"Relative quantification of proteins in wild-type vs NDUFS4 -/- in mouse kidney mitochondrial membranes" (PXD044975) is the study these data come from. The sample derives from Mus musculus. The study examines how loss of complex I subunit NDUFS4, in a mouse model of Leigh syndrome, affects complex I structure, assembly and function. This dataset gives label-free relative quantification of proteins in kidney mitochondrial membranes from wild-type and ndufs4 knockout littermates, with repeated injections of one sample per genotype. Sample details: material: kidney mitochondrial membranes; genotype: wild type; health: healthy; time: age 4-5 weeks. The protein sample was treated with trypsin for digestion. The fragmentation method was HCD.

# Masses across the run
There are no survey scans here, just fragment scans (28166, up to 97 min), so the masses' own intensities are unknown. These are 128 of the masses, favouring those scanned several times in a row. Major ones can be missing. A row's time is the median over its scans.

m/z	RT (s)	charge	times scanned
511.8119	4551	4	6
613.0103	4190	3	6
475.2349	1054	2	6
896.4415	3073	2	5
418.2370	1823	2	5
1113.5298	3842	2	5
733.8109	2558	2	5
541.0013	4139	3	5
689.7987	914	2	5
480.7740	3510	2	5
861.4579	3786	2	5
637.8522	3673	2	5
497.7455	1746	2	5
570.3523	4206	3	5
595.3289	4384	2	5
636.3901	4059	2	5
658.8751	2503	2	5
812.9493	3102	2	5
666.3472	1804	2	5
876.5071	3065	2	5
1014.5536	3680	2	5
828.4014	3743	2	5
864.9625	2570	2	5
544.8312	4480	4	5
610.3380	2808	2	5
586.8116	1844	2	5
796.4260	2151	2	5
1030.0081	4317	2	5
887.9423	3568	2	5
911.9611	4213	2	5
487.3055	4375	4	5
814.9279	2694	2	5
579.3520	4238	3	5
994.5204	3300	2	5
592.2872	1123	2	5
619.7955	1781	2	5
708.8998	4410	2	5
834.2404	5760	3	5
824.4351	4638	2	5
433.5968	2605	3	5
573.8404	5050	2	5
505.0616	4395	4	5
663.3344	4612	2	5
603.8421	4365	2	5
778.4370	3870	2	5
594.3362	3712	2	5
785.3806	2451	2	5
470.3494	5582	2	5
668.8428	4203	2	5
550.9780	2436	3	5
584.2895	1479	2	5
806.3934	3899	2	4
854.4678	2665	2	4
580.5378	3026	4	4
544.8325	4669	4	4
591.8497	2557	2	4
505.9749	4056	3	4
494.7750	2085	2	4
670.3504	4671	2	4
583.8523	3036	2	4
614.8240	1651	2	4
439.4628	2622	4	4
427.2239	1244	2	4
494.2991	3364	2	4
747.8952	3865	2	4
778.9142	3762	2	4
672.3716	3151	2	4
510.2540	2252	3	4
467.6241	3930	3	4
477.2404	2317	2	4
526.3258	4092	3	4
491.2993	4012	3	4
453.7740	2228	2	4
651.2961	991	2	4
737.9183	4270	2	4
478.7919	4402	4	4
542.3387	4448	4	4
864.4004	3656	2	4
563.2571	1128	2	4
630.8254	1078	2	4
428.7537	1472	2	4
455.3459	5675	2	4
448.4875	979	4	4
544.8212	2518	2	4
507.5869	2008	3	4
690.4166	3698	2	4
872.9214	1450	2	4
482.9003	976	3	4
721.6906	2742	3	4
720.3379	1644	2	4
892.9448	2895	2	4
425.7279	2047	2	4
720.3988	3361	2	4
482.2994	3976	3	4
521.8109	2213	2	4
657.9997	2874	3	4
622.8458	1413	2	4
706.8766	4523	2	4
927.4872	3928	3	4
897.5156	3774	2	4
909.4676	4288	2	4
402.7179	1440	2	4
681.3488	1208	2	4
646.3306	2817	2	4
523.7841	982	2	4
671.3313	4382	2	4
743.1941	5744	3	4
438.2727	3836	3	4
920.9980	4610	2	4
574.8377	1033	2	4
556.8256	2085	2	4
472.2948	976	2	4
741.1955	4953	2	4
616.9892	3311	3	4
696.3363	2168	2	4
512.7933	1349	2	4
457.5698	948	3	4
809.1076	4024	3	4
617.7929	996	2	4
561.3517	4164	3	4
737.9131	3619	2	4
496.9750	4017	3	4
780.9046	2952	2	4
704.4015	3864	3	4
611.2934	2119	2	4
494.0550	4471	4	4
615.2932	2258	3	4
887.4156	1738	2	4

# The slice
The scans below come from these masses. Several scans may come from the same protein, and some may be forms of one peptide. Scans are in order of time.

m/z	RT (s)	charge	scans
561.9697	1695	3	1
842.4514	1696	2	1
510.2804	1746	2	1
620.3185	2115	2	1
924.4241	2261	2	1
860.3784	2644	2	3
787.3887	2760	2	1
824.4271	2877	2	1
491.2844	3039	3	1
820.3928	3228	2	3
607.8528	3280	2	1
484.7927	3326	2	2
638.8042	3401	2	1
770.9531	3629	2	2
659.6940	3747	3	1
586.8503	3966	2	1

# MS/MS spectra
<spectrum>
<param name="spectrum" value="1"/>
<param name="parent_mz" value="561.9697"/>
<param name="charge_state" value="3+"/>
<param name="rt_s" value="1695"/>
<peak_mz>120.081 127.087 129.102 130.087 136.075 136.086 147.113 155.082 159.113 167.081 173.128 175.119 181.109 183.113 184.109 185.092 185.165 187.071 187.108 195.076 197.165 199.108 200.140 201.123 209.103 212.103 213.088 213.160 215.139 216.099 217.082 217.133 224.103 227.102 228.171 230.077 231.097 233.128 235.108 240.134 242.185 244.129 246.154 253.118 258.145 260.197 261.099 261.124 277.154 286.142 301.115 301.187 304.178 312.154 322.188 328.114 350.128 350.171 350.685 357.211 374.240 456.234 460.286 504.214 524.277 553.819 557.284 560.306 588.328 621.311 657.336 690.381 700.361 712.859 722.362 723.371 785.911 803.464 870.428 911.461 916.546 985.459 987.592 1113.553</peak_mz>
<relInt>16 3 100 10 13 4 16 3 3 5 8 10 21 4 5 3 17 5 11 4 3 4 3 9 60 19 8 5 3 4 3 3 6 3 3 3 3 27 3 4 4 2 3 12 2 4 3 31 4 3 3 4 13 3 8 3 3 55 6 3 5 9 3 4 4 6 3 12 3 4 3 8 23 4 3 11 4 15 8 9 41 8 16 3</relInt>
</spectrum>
Peptide candidates:
  IKETVKDFYGENIK (prob. 0.99)
What each peak is: y1 at 147.113, y2 at 260.197, y3 at 374.240, y5 at 560.306, y6 at 723.371, y7 at 870.428, y8 at 985.459, y9 at 1113.553, y9 2+ at 557.284, y11 2+ at 657.336, y13 2+ at 785.911, y13 3+ at 524.277, b2 at 242.185, b12 2+ at 712.859, y1-H2O at 129.102, y1-NH3 at 130.087, y3-NH3 at 357.211, imm F at 120.081, imm Y at 136.075

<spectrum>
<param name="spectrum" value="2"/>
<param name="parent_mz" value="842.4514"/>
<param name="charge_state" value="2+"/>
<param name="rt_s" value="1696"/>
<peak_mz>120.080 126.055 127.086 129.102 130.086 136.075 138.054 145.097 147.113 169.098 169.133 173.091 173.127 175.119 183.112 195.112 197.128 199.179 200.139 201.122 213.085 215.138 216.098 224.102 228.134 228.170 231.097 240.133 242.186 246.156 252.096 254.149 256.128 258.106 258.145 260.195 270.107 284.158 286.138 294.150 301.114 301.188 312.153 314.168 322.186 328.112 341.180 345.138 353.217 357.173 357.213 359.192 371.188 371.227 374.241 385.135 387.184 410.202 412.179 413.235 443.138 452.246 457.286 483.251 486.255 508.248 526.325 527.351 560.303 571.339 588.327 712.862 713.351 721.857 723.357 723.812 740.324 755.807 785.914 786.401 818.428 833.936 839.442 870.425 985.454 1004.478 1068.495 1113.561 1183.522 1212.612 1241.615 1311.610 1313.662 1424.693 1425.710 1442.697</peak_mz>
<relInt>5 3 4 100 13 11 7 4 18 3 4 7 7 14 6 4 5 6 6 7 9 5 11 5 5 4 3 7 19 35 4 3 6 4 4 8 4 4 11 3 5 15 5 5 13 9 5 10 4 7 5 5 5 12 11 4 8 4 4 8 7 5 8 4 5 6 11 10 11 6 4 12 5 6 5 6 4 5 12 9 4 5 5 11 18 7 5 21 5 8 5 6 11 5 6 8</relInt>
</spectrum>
Same neutral mass as scan 1, in a different charge state and at about the same time. The peaks in common include scan 1's y2, y3, y5, y6, y7, y8, y9 and y13 2+.
Peptide candidates:
  IKETVKDFYGENIK (prob. 0.99)
What each peak is: y1 at 147.113, y2 at 260.195, y3 at 374.241, y5 at 560.303, y6 at 723.357, y7 at 870.425, y8 at 985.454, y9 at 1113.561, y10 at 1212.612, y11 at 1313.662, y12 at 1442.697, y12 2+ at 721.857, y13 2+ at 785.914, b2 at 242.186, b3 at 371.227, b5 at 571.339, b12 at 1424.693, b12 2+ at 712.862, y1-H2O at 129.102, y1-NH3 at 130.086, y3-NH3 at 357.213, y4-NH3 at 486.255, y12-NH3 at 1425.710, y12-NH3 2+ at 713.351, b3-H2O at 353.217, precursor-NH3 2+ at 833.936, internal-GEN at 301.114, internal-KET-H2O at 341.180, internal-ENI at 357.173, internal-KET at 359.192, imm F at 120.080, imm Y at 136.075

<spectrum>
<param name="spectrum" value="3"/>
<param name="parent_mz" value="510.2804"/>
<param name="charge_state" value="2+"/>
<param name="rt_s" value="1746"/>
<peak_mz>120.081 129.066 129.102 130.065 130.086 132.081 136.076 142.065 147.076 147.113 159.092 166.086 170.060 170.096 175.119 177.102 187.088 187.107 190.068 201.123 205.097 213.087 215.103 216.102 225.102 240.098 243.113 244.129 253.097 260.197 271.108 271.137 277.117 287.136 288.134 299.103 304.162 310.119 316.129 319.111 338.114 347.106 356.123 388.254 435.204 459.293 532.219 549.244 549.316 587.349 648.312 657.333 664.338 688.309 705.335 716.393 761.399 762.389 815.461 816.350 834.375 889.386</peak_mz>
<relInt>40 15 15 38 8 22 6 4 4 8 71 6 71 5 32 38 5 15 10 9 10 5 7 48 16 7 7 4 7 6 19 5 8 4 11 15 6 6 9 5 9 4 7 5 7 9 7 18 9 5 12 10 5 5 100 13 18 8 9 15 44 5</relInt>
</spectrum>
Peptide candidates:
  GFVEQAGALK (prob. 0.95)
What each peak is: y1 at 147.113, y2 at 260.197, y4 at 388.254, y5 at 459.293, y6 at 587.349, y7 at 716.393, y8 at 815.461, b2 at 205.097, b3 at 304.162, y1-H2O at 129.102, y1-NH3 at 130.086, b2-H2O at 187.088, a2 at 177.102, imm F at 120.081

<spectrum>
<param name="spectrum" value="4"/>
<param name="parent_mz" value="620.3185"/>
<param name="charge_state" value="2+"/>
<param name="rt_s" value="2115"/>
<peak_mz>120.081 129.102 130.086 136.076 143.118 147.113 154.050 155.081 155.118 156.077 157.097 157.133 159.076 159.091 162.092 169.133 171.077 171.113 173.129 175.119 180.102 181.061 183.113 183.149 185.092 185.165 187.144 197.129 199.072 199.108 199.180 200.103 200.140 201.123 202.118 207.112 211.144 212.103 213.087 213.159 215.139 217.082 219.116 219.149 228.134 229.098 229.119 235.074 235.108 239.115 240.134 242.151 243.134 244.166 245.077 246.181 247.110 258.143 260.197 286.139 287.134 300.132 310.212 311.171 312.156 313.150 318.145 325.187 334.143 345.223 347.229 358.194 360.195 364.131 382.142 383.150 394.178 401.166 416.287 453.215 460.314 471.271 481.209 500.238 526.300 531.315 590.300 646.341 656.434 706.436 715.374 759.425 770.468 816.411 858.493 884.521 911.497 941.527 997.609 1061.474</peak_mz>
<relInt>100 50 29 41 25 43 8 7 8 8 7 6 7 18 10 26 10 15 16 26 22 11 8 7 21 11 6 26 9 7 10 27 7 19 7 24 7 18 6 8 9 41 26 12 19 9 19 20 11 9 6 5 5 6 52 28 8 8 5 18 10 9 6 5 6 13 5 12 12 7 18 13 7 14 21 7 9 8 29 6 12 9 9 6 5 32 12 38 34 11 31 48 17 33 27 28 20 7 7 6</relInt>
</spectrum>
Peptide candidates:
  FSM[+15.9949]VIDN[+0.9840]GIVK (prob. 0.99)
What each peak is: y1 at 147.113, y2 at 246.181, y4 at 416.287, y5 at 531.315, y6 at 646.341, y7 at 759.425, y8 at 858.493, b2 at 235.108, b3 at 382.142, b4 at 481.209, y1-H2O at 129.102, y1-NH3 at 130.086, y9-CH4SO at 941.527, b3-CH4SO at 318.145, b3-H2O at 364.131, a2 at 207.112, a4 at 453.215, internal-N[+0.9840]GI at 286.139, internal-SM[+15.9949]V at 334.143, internal-M[+15.9949]VI at 360.195, internal-IDN[+0.9840]G at 401.166, imm F at 120.081

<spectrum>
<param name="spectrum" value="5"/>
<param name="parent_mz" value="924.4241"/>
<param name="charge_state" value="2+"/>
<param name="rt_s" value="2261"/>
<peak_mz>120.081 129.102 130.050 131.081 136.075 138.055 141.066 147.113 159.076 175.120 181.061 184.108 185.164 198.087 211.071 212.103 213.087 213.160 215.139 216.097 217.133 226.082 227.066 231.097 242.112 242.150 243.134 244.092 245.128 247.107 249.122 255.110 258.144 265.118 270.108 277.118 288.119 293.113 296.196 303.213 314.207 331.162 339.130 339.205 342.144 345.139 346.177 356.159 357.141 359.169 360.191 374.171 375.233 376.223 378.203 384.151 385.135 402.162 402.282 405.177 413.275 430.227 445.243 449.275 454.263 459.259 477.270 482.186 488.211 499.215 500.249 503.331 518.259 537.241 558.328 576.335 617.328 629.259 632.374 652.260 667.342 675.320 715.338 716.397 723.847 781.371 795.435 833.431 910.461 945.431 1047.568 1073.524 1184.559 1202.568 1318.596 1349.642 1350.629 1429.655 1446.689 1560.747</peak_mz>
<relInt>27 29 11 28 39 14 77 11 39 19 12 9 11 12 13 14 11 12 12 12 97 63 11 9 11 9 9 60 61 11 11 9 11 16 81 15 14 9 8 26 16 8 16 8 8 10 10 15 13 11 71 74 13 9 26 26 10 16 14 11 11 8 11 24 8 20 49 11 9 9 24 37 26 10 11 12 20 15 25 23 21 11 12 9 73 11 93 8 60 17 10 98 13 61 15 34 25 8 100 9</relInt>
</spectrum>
Peptide candidates:
  GTENPFEYDYETVRK (prob. 0.99)
What each peak is: y1 at 147.113, y2 at 303.213, y3 at 402.282, y4 at 503.331, y5 at 632.374, y6 at 795.435, y7 at 910.461, y8 at 1073.524, y9 at 1202.568, y10 at 1349.642, y10 2+ at 675.320, y11 at 1446.689, y11 2+ at 723.847, b2 at 159.076, b3 at 288.119, b4 at 402.162, b5 at 499.215, y1-H2O at 129.102, y9-H2O at 1184.559, y11-NH3 at 1429.655, y11-NH3 2+ at 715.338, b2-H2O at 141.066, b3-H2O at 270.108, b4-H2O at 384.151, b4-NH3 at 385.135, b5-NH3 at 482.186, b6-NH3 at 629.259, a2 at 131.081, internal-NP-CO at 184.108, internal-NP at 212.103, internal-TE-H2O at 213.087, internal-EN-CO at 216.097, internal-PF-CO at 217.133, internal-EN-H2O at 226.082, internal-TE at 231.097, internal-EN at 244.092, internal-PF at 245.128, internal-FE-CO at 249.122, internal-EY-CO at 265.118, internal-FE at 277.118, internal-EY at 293.113, internal-TEN at 345.139, internal-PFE-H2O at 356.159, internal-NPF at 359.169, internal-PFE at 374.171, internal-ENPF at 488.211, internal-PFEYD at 652.260, imm F at 120.081, imm Y at 136.075

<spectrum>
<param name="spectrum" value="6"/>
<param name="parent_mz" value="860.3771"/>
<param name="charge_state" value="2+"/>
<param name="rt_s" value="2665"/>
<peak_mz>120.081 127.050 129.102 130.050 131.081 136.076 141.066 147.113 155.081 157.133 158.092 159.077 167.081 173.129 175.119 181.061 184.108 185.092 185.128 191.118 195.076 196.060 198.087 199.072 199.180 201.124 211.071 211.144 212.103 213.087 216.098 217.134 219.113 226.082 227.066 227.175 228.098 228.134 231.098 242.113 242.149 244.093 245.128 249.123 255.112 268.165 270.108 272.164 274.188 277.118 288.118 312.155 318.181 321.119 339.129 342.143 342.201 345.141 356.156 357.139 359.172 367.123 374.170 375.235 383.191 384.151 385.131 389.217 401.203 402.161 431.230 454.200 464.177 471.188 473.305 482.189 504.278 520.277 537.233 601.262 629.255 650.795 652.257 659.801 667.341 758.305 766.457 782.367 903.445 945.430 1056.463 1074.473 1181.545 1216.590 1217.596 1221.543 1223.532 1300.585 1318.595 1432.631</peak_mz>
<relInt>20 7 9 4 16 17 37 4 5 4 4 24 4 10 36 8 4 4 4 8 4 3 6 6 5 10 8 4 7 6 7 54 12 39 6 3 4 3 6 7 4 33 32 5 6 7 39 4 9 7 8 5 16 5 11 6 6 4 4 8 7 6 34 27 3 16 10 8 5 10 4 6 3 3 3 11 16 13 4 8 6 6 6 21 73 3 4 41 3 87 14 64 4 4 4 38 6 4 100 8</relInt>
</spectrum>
Against scan 5, the neutral mass is about 128.09 Da lighter. The peaks in common include that scan's b2, b3 and b4. Moved by the same mass: scan 5's y2 to 175.119 (y1 here), y3 to 274.188 (y2 here), y4 to 375.235 (y3 here), y5 to 504.278 (y4 here), y6 to 667.341 (y5 here).
Peptide candidates:
  GTENPFEYDYETVR (prob. 0.99)
What each peak is: y1 at 175.119, y2 at 274.188, y3 at 375.235, y4 at 504.278, y5 at 667.341, y6 at 782.367, y7 at 945.430, y8 at 1074.473, y9 at 1221.543, y10 at 1318.595, y10 2+ at 659.801, y11 at 1432.631, b2 at 159.077, b3 at 288.118, b4 at 402.161, y1-NH3 at 158.092, y8-H2O at 1056.463, y10-H2O at 1300.585, y10-H2O 2+ at 650.795, b2-H2O at 141.066, b3-H2O at 270.108, b4-H2O at 384.151, b4-NH3 at 385.131, b5-NH3 at 482.189, b6-NH3 at 629.255, b7-NH3 at 758.305, a2 at 131.081, internal-TV-CO at 173.129, internal-NP-CO at 184.108, internal-TV at 201.124, internal-NP at 212.103, internal-TE-H2O at 213.087, internal-EN-CO at 216.098, internal-PF-CO at 217.134, internal-EN-H2O at 226.082, internal-TE at 231.098, internal-EN at 244.093, internal-PF at 245.128, internal-FE-CO at 249.123, internal-FE at 277.118, internal-TEN at 345.141, internal-NPF at 359.172, internal-PFE at 374.170, internal-PFEY at 537.233, internal-PFEYD at 652.257, imm F at 120.081, imm Y at 136.076

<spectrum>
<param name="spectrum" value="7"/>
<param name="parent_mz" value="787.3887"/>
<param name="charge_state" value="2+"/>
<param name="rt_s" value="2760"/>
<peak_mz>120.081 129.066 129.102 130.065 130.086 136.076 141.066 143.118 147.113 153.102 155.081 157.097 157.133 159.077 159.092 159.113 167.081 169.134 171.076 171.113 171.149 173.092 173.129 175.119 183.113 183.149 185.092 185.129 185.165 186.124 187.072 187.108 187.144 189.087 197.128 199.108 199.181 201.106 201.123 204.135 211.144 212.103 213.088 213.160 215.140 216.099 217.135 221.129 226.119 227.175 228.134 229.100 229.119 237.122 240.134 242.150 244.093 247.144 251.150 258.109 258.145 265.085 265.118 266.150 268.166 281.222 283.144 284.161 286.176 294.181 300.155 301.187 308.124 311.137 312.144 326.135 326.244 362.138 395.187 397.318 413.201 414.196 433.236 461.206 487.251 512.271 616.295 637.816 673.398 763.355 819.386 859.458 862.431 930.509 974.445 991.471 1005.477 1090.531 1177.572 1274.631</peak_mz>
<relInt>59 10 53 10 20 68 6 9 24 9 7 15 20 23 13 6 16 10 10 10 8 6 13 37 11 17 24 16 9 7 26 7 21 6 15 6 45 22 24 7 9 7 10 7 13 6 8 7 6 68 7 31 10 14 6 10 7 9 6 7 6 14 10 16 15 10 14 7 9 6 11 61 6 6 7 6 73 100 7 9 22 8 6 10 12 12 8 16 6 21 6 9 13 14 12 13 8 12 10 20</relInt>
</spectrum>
Peptide candidates:
  DAIPSVEVFEGEPGK (prob. 0.99)
What each peak is: y1 at 147.113, y2 at 204.135, y3 at 301.187, y5 at 487.251, y6 at 616.295, y7 at 763.355, y8 at 862.431, y9 at 991.471, y10 at 1090.531, y11 at 1177.572, y12 at 1274.631, y12 2+ at 637.816, b2 at 187.072, b3 at 300.155, y1-H2O at 129.102, y1-NH3 at 130.086, y2-H2O at 186.124, y2-NH3 at 187.108, y3-NH3 at 284.161, y4-NH3 at 413.201, y9-NH3 at 974.445, a2 at 159.077, internal-PSVEV at 512.271, imm F at 120.081

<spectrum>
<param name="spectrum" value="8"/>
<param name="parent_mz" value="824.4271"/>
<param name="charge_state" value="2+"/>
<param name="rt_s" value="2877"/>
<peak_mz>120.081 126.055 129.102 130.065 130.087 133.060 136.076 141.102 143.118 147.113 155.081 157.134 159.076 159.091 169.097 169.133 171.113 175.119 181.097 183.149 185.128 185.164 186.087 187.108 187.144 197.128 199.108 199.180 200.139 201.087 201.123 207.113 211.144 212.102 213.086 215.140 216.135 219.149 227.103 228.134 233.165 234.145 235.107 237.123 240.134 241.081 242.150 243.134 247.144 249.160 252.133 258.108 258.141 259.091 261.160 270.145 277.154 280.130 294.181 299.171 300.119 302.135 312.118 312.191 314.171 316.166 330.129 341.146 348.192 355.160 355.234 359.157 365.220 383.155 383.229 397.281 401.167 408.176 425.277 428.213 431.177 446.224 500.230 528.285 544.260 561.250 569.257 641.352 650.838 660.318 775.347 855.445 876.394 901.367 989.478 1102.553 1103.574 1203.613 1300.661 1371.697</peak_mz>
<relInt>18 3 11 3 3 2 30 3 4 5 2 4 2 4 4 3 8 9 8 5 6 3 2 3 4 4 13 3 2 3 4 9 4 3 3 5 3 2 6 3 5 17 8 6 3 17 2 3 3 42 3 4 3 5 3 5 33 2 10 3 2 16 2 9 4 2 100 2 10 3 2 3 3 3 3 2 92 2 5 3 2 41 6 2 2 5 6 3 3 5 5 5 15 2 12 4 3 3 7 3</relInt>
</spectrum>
Peptide candidates:
  YLAPTILTDVDPN[+0.9840]SK (prob. 0.99)
What each peak is: y1 at 147.113, y2 at 234.145, y4 at 446.224, y5 at 561.250, y6 at 660.318, y7 at 775.347, y8 at 876.394, y9 at 989.478, y10 at 1102.553, y11 at 1203.613, y12 at 1300.661, y12 2+ at 650.838, y13 at 1371.697, b2 at 277.154, b3 at 348.192, y1-H2O at 129.102, y1-NH3 at 130.087, y2-H2O at 216.135, y4-H2O at 428.213, b5-H2O at 528.285, a2 at 249.160, internal-APT-H2O at 252.133, internal-APT at 270.145, internal-PTI-H2O at 294.181, internal-PN[+0.9840]S at 300.119, internal-PTI at 312.191, internal-DVD at 330.129, internal-LAPT at 383.229, internal-PTIL at 425.277, internal-TDVD at 431.177, internal-PTILTD at 641.352, imm Y at 136.076

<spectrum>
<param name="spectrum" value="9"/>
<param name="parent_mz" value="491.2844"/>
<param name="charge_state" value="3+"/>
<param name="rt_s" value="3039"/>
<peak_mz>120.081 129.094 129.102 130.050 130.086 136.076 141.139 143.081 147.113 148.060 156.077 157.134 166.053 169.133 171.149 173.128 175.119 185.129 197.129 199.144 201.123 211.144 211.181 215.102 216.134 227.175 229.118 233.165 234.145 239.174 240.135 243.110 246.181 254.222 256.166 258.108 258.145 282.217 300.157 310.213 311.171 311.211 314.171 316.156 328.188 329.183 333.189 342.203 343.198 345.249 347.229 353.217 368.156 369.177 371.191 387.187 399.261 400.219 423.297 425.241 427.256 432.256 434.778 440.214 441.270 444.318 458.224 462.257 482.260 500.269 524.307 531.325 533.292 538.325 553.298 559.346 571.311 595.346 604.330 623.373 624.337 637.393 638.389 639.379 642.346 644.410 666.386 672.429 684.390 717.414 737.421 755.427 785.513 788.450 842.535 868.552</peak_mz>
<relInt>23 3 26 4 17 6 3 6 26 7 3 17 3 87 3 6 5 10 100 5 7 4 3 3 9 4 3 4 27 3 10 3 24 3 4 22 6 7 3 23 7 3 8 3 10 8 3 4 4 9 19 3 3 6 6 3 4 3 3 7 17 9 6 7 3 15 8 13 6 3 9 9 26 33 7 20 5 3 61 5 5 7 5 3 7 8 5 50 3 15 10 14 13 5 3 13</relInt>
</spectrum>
Peptide candidates:
  EKEILAAIAADLSK (prob. 0.98)
What each peak is: y1 at 147.113, y2 at 234.145, y3 at 347.229, y4 at 462.257, y5 at 533.292, y6 at 604.330, y7 at 717.414, y8 at 788.450, b2 at 258.145, b3 at 387.187, b4 at 500.269, b6 at 684.390, b7 at 755.427, y1-H2O at 129.102, y1-NH3 at 130.086, y2-H2O at 216.134, b2-H2O at 240.135, b3-H2O at 369.177, b4-H2O at 482.260, b5-H2O at 595.346, b6-H2O at 666.386, b7-H2O at 737.421, internal-LAA at 256.166, internal-AAD at 258.108, internal-ADL at 300.157, internal-IAAD at 371.191, internal-EILA at 427.256

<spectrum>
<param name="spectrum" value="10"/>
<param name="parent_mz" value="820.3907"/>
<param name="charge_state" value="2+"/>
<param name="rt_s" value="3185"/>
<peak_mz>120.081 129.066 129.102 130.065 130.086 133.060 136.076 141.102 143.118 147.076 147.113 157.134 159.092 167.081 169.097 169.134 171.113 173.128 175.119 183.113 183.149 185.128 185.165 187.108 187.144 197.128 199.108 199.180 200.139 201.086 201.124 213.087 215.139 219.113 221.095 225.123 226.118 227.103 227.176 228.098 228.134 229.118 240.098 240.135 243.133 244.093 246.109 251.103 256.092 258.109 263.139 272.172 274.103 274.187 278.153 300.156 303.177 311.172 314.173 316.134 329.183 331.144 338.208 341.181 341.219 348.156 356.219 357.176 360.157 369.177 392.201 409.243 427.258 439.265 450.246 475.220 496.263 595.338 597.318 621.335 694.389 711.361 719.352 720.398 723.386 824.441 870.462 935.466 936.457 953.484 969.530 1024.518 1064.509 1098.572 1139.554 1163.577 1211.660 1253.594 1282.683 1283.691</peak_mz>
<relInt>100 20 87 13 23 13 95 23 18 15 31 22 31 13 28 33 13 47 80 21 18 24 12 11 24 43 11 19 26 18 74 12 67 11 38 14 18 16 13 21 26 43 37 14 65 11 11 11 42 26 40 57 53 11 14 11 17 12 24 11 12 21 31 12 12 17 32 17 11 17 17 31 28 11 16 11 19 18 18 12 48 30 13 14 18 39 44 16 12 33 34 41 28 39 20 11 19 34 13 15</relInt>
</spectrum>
Peptide candidates:
  DGTLNDAELNFFQR (prob. 0.99)
What each peak is: y1 at 175.119, y2 at 303.177, y3 at 450.246, y4 at 597.318, y5 at 711.361, y6 at 824.441, y7 at 953.484, y8 at 1024.518, y9 at 1139.554, y10 at 1253.594, b3 at 274.103, y7-H2O at 935.466, y7-NH3 at 936.457, b3-H2O at 256.092, b4-H2O at 369.177, a3 at 246.109, internal-TLN-H2O at 311.172, internal-AEL at 314.173, internal-TLN at 329.183, internal-ELN at 357.176, imm F at 120.081

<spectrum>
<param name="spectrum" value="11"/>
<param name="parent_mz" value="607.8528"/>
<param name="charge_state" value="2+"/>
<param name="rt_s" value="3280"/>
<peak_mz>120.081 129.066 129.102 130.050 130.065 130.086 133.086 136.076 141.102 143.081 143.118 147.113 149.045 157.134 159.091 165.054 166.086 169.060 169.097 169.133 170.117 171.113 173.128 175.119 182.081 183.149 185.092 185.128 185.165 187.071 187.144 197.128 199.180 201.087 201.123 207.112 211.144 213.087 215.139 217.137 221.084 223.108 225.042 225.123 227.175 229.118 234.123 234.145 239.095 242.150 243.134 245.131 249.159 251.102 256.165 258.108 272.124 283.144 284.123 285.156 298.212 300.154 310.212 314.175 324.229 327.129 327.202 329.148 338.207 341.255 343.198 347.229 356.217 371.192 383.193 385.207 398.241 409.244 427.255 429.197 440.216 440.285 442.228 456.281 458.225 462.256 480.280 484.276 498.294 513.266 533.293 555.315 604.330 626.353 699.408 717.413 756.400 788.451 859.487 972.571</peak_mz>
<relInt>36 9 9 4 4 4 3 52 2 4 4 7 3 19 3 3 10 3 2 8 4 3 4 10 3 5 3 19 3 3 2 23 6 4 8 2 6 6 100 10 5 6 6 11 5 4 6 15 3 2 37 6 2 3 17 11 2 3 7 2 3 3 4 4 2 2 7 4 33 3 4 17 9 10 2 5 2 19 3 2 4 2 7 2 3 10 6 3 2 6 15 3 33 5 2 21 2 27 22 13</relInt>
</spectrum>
Relative to scan 9, the neutral mass is about 257.14 Da lighter. Shared peaks include scan 9's y1, y2, y3, y4, y5, y6, y7 and y8. Shifted by that mass: that scan's b4 to 243.134 (b2 here), b6 to 427.255 (b4 here), b7 to 498.294 (b5 here).
Peptide candidates:
  EILAAIAADLSK (prob. 0.99)
What each peak is: y1 at 147.113, y2 at 234.145, y3 at 347.229, y4 at 462.256, y5 at 533.293, y6 at 604.330, y7 at 717.413, y8 at 788.451, y9 at 859.487, y10 at 972.571, b2 at 243.134, b3 at 356.217, b4 at 427.255, b5 at 498.294, y1-H2O at 129.102, y1-NH3 at 130.086, y7-H2O at 699.408, b2-H2O at 225.123, b3-H2O at 338.207, b4-H2O at 409.244, b5-H2O at 480.280, a2 at 215.139, internal-AA at 143.081, internal-LA-CO at 157.134, internal-LS-CO at 173.128, internal-LA at 185.128, internal-AD at 187.071, internal-IL-CO at 199.180, internal-LS at 201.123, internal-IL at 227.175, internal-DL at 229.118, internal-LAA at 256.165, internal-AAD at 258.108, internal-ILA at 298.212, internal-ADL at 300.154, internal-AAIA at 327.202, internal-IAAD at 371.192

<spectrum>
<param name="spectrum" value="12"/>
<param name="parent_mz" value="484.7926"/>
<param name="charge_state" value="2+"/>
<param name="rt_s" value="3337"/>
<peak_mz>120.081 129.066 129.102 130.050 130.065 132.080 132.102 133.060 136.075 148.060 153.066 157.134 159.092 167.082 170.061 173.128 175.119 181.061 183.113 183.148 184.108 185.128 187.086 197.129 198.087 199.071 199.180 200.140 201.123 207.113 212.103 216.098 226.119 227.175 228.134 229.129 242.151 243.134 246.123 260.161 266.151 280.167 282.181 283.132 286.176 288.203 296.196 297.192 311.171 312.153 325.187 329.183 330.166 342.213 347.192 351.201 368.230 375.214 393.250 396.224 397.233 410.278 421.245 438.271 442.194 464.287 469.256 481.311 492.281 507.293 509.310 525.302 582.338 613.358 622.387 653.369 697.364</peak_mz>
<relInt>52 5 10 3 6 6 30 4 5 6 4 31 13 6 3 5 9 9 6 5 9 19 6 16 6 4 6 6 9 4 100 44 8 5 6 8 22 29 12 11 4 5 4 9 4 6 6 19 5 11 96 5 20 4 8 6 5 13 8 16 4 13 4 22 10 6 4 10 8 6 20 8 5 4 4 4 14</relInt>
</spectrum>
Peptide candidates:
  LAPNILSQL (prob. 0.99)
What each peak is: y1 at 132.102, y2 at 260.161, y3 at 347.192, b2 at 185.128, b3 at 282.181, b4 at 396.224, b5 at 509.310, b6 at 622.387, y2-H2O at 242.151, y2-NH3 at 243.134, y3-H2O at 329.183, y3-NH3 at 330.166, b5-NH3 at 492.281, a2 at 157.134, a4 at 368.230, a5 at 481.311, internal-PNI at 325.187, internal-PNIL at 438.271, internal-PNILS at 525.302

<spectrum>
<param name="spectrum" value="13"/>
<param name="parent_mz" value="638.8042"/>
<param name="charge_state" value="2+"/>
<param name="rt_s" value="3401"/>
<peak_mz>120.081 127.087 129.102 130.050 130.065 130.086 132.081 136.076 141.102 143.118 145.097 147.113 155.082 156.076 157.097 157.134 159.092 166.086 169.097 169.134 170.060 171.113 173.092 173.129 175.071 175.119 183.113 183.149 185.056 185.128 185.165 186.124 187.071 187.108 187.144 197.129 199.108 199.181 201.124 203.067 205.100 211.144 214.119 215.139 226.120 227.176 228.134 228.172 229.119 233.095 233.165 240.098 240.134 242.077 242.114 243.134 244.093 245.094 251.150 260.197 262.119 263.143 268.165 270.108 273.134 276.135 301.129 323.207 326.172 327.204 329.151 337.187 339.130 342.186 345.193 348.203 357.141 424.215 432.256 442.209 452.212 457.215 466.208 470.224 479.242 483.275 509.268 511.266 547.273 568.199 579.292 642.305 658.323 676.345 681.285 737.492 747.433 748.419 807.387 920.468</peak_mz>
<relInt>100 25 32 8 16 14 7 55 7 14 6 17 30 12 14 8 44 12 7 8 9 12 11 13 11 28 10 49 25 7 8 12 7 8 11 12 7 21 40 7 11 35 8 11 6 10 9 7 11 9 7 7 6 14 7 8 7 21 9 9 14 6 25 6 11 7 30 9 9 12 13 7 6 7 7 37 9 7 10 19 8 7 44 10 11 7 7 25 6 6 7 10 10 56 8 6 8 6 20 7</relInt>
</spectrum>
Peptide candidates:
  DSGPLMPLHYF (prob. 0.99)
What each peak is: y1 at 166.086, y2 at 329.151, y3 at 466.208, y4 at 579.292, y5 at 676.345, y6 at 807.387, y7 at 920.468, y8 2+ at 509.268, b2 at 203.067, b4 at 357.141, b5 at 470.224, b2-H2O at 185.056, b3-H2O at 242.077, b4-H2O at 339.130, b5-H2O at 452.212, a2 at 175.071, internal-SGP at 242.114, internal-GPL at 268.165, internal-PLM at 342.186, internal-PLH at 348.203, internal-MPLH at 479.242, internal-PLHY at 511.266, imm F at 120.081, imm Y at 136.076

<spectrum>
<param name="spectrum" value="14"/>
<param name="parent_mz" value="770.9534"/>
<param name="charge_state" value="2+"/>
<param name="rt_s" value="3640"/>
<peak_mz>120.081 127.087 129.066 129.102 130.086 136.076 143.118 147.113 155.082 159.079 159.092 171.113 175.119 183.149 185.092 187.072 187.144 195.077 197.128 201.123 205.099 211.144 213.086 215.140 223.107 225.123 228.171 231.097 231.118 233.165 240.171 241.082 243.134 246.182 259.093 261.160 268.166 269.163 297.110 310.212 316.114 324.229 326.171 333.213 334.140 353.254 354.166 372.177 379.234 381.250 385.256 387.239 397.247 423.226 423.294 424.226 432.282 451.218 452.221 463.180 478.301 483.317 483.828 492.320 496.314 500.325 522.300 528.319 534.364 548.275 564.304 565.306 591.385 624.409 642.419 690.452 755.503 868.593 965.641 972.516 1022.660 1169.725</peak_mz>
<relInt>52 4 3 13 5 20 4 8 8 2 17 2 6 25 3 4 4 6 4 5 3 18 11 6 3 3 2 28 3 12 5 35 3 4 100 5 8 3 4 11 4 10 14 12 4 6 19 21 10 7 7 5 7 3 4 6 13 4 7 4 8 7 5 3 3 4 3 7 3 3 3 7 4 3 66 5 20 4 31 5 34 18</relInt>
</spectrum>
Peptide candidates:
  EEIFGPILPIVSVK (prob. 0.99)
What each peak is: y1 at 147.113, y2 at 246.182, y3 at 333.213, y4 at 432.282, y6 at 642.419, y7 at 755.503, y8 at 868.593, y9 at 965.641, y10 at 1022.660, y11 at 1169.725, b2 at 259.093, b3 at 372.177, y1-H2O at 129.102, y1-NH3 at 130.086, y2-H2O at 228.171, y6-H2O at 624.409, b2-H2O at 241.082, b3-H2O at 354.166, a2 at 231.097, internal-GP-CO at 127.087, internal-GP at 155.082, internal-PI-CO at 183.149, internal-FG at 205.099, internal-PI at 211.144, internal-EI-CO at 215.140, internal-EI-H2O at 225.123, internal-IF-CO at 233.165, internal-EI at 243.134, internal-IF at 261.160, internal-GPI at 268.166, internal-PIV at 310.212, internal-PIL at 324.229, internal-GPIL at 381.250, internal-PIVS at 397.247, internal-LPIV at 423.294, internal-PIVSV at 496.314, internal-PILPI at 534.364, imm F at 120.081

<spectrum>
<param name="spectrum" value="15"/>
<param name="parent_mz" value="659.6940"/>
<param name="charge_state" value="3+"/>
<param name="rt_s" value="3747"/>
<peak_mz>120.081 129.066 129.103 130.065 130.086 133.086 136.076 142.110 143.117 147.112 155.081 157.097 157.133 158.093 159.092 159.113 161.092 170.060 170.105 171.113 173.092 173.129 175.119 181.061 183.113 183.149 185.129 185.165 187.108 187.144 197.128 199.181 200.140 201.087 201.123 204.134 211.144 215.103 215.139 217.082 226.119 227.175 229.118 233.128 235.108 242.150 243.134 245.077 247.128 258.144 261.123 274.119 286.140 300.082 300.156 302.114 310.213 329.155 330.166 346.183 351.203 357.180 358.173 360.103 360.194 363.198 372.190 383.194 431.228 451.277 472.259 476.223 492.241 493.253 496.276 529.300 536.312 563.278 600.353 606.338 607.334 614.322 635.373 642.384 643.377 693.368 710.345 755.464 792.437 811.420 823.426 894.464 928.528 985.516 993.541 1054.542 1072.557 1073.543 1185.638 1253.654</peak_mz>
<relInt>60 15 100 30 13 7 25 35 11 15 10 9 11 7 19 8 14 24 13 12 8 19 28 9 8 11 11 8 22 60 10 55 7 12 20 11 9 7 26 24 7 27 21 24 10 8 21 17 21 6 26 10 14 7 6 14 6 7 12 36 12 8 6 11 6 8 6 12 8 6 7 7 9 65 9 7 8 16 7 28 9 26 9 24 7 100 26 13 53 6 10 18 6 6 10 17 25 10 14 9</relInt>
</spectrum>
Peptide candidates:
  KATDLLLDDSLVSLFGNR (prob. 0.99)
What each peak is: y1 at 175.119, y3 at 346.183, y4 at 493.253, y4 2+ at 247.128, y5 at 606.338, y6 at 693.368, y7 at 792.437, b2 at 200.140, b5 at 529.300, b6 at 642.384, b7 at 755.464, b9 at 985.516, b10 at 1072.557, b11 at 1185.638, y1-NH3 at 158.093, y3-NH3 at 329.155, y4-NH3 at 476.223, b2-NH3 at 183.113, b10-H2O at 1054.542, internal-TDL at 330.166, imm F at 120.081

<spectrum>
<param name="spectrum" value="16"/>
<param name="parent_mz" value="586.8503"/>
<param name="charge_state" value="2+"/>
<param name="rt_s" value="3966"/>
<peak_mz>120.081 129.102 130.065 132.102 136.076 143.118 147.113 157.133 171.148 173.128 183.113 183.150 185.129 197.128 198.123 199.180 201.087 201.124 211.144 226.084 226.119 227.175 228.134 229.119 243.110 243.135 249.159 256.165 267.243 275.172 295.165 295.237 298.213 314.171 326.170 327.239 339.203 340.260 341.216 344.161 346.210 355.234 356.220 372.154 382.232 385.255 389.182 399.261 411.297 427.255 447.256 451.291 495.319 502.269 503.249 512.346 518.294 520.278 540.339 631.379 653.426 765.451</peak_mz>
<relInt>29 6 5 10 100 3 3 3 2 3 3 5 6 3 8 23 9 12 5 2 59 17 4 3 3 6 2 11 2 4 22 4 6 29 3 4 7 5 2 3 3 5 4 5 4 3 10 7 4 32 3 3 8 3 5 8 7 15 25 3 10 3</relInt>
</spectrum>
Peptide candidates:
  ILAELLPQYL (prob. 0.99)
What each peak is: y1 at 132.102, y2 at 295.165, y4 at 520.278, b2 at 227.175, b3 at 298.213, b4 at 427.255, b5 at 540.339, b6 at 653.426, y4-H2O at 502.269, y4-NH3 at 503.249, a2 at 199.180, a4 at 399.261, a5 at 512.346, internal-LA-CO at 157.133, internal-LP-CO at 183.150, internal-LA at 185.129, internal-PQ-CO at 198.123, internal-AE at 201.087, internal-LP at 211.144, internal-PQ at 226.119, internal-EL at 243.135, internal-LAE at 314.171, internal-LPQ at 339.203, internal-ELL at 356.220, internal-PQY at 389.182, imm Y at 136.076

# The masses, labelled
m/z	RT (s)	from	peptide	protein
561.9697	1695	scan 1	IKETVKDFYGENIK	Aldh3a2
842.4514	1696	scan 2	IKETVKDFYGENIK	Aldh3a2
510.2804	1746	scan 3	GFVEQAGALK	Prdx5
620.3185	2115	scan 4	FSM[+15.9949]VIDN[+0.9840]GIVK	Prdx5
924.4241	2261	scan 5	GTENPFEYDYETVRK	Fxyd2
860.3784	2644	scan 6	GTENPFEYDYETVR	Fxyd2
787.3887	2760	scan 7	DAIPSVEVFEGEPGK	Prdx5
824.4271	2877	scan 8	YLAPTILTDVDPN[+0.9840]SK	Aldh3a2
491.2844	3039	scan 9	EKEILAAIAADLSK	Aldh3a2
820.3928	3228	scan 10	DGTLNDAELNFFQR	Rhot1
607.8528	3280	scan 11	EILAAIAADLSK	Aldh3a2
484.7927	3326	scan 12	LAPNILSQL	Prdx5
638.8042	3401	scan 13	DSGPLMPLHYF	Tmem14c
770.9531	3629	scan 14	EEIFGPILPIVSVK	Aldh3a2
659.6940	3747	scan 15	KATDLLLDDSLVSLFGNR	Prdx5
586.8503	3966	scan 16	ILAELLPQYL	Aldh3a2

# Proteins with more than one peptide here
- Scans 1, 2, 8, 9, 11, 14 and 16: 6 peptides of Aldehyde dehydrogenase family 3 member A2 (Aldh3a2, P47740). These scans cover residues 38-51, 146-155, 261-274, 312-326 and 330-343 of its 484 residues.
- Scans 3, 4, 7, 12 and 15: 5 peptides of Peroxiredoxin-5, mitochondrial (Prdx5, P99029). These scans cover residues 56-70, 103-112, 155-172, 177-187 and 202-210 of its 210 residues.
- Scans 5 and 6: 2 peptides of Sodium/potassium-transporting ATPase subunit gamma (Fxyd2, Q04646). These scans cover residues 18-32 of its 70 residues.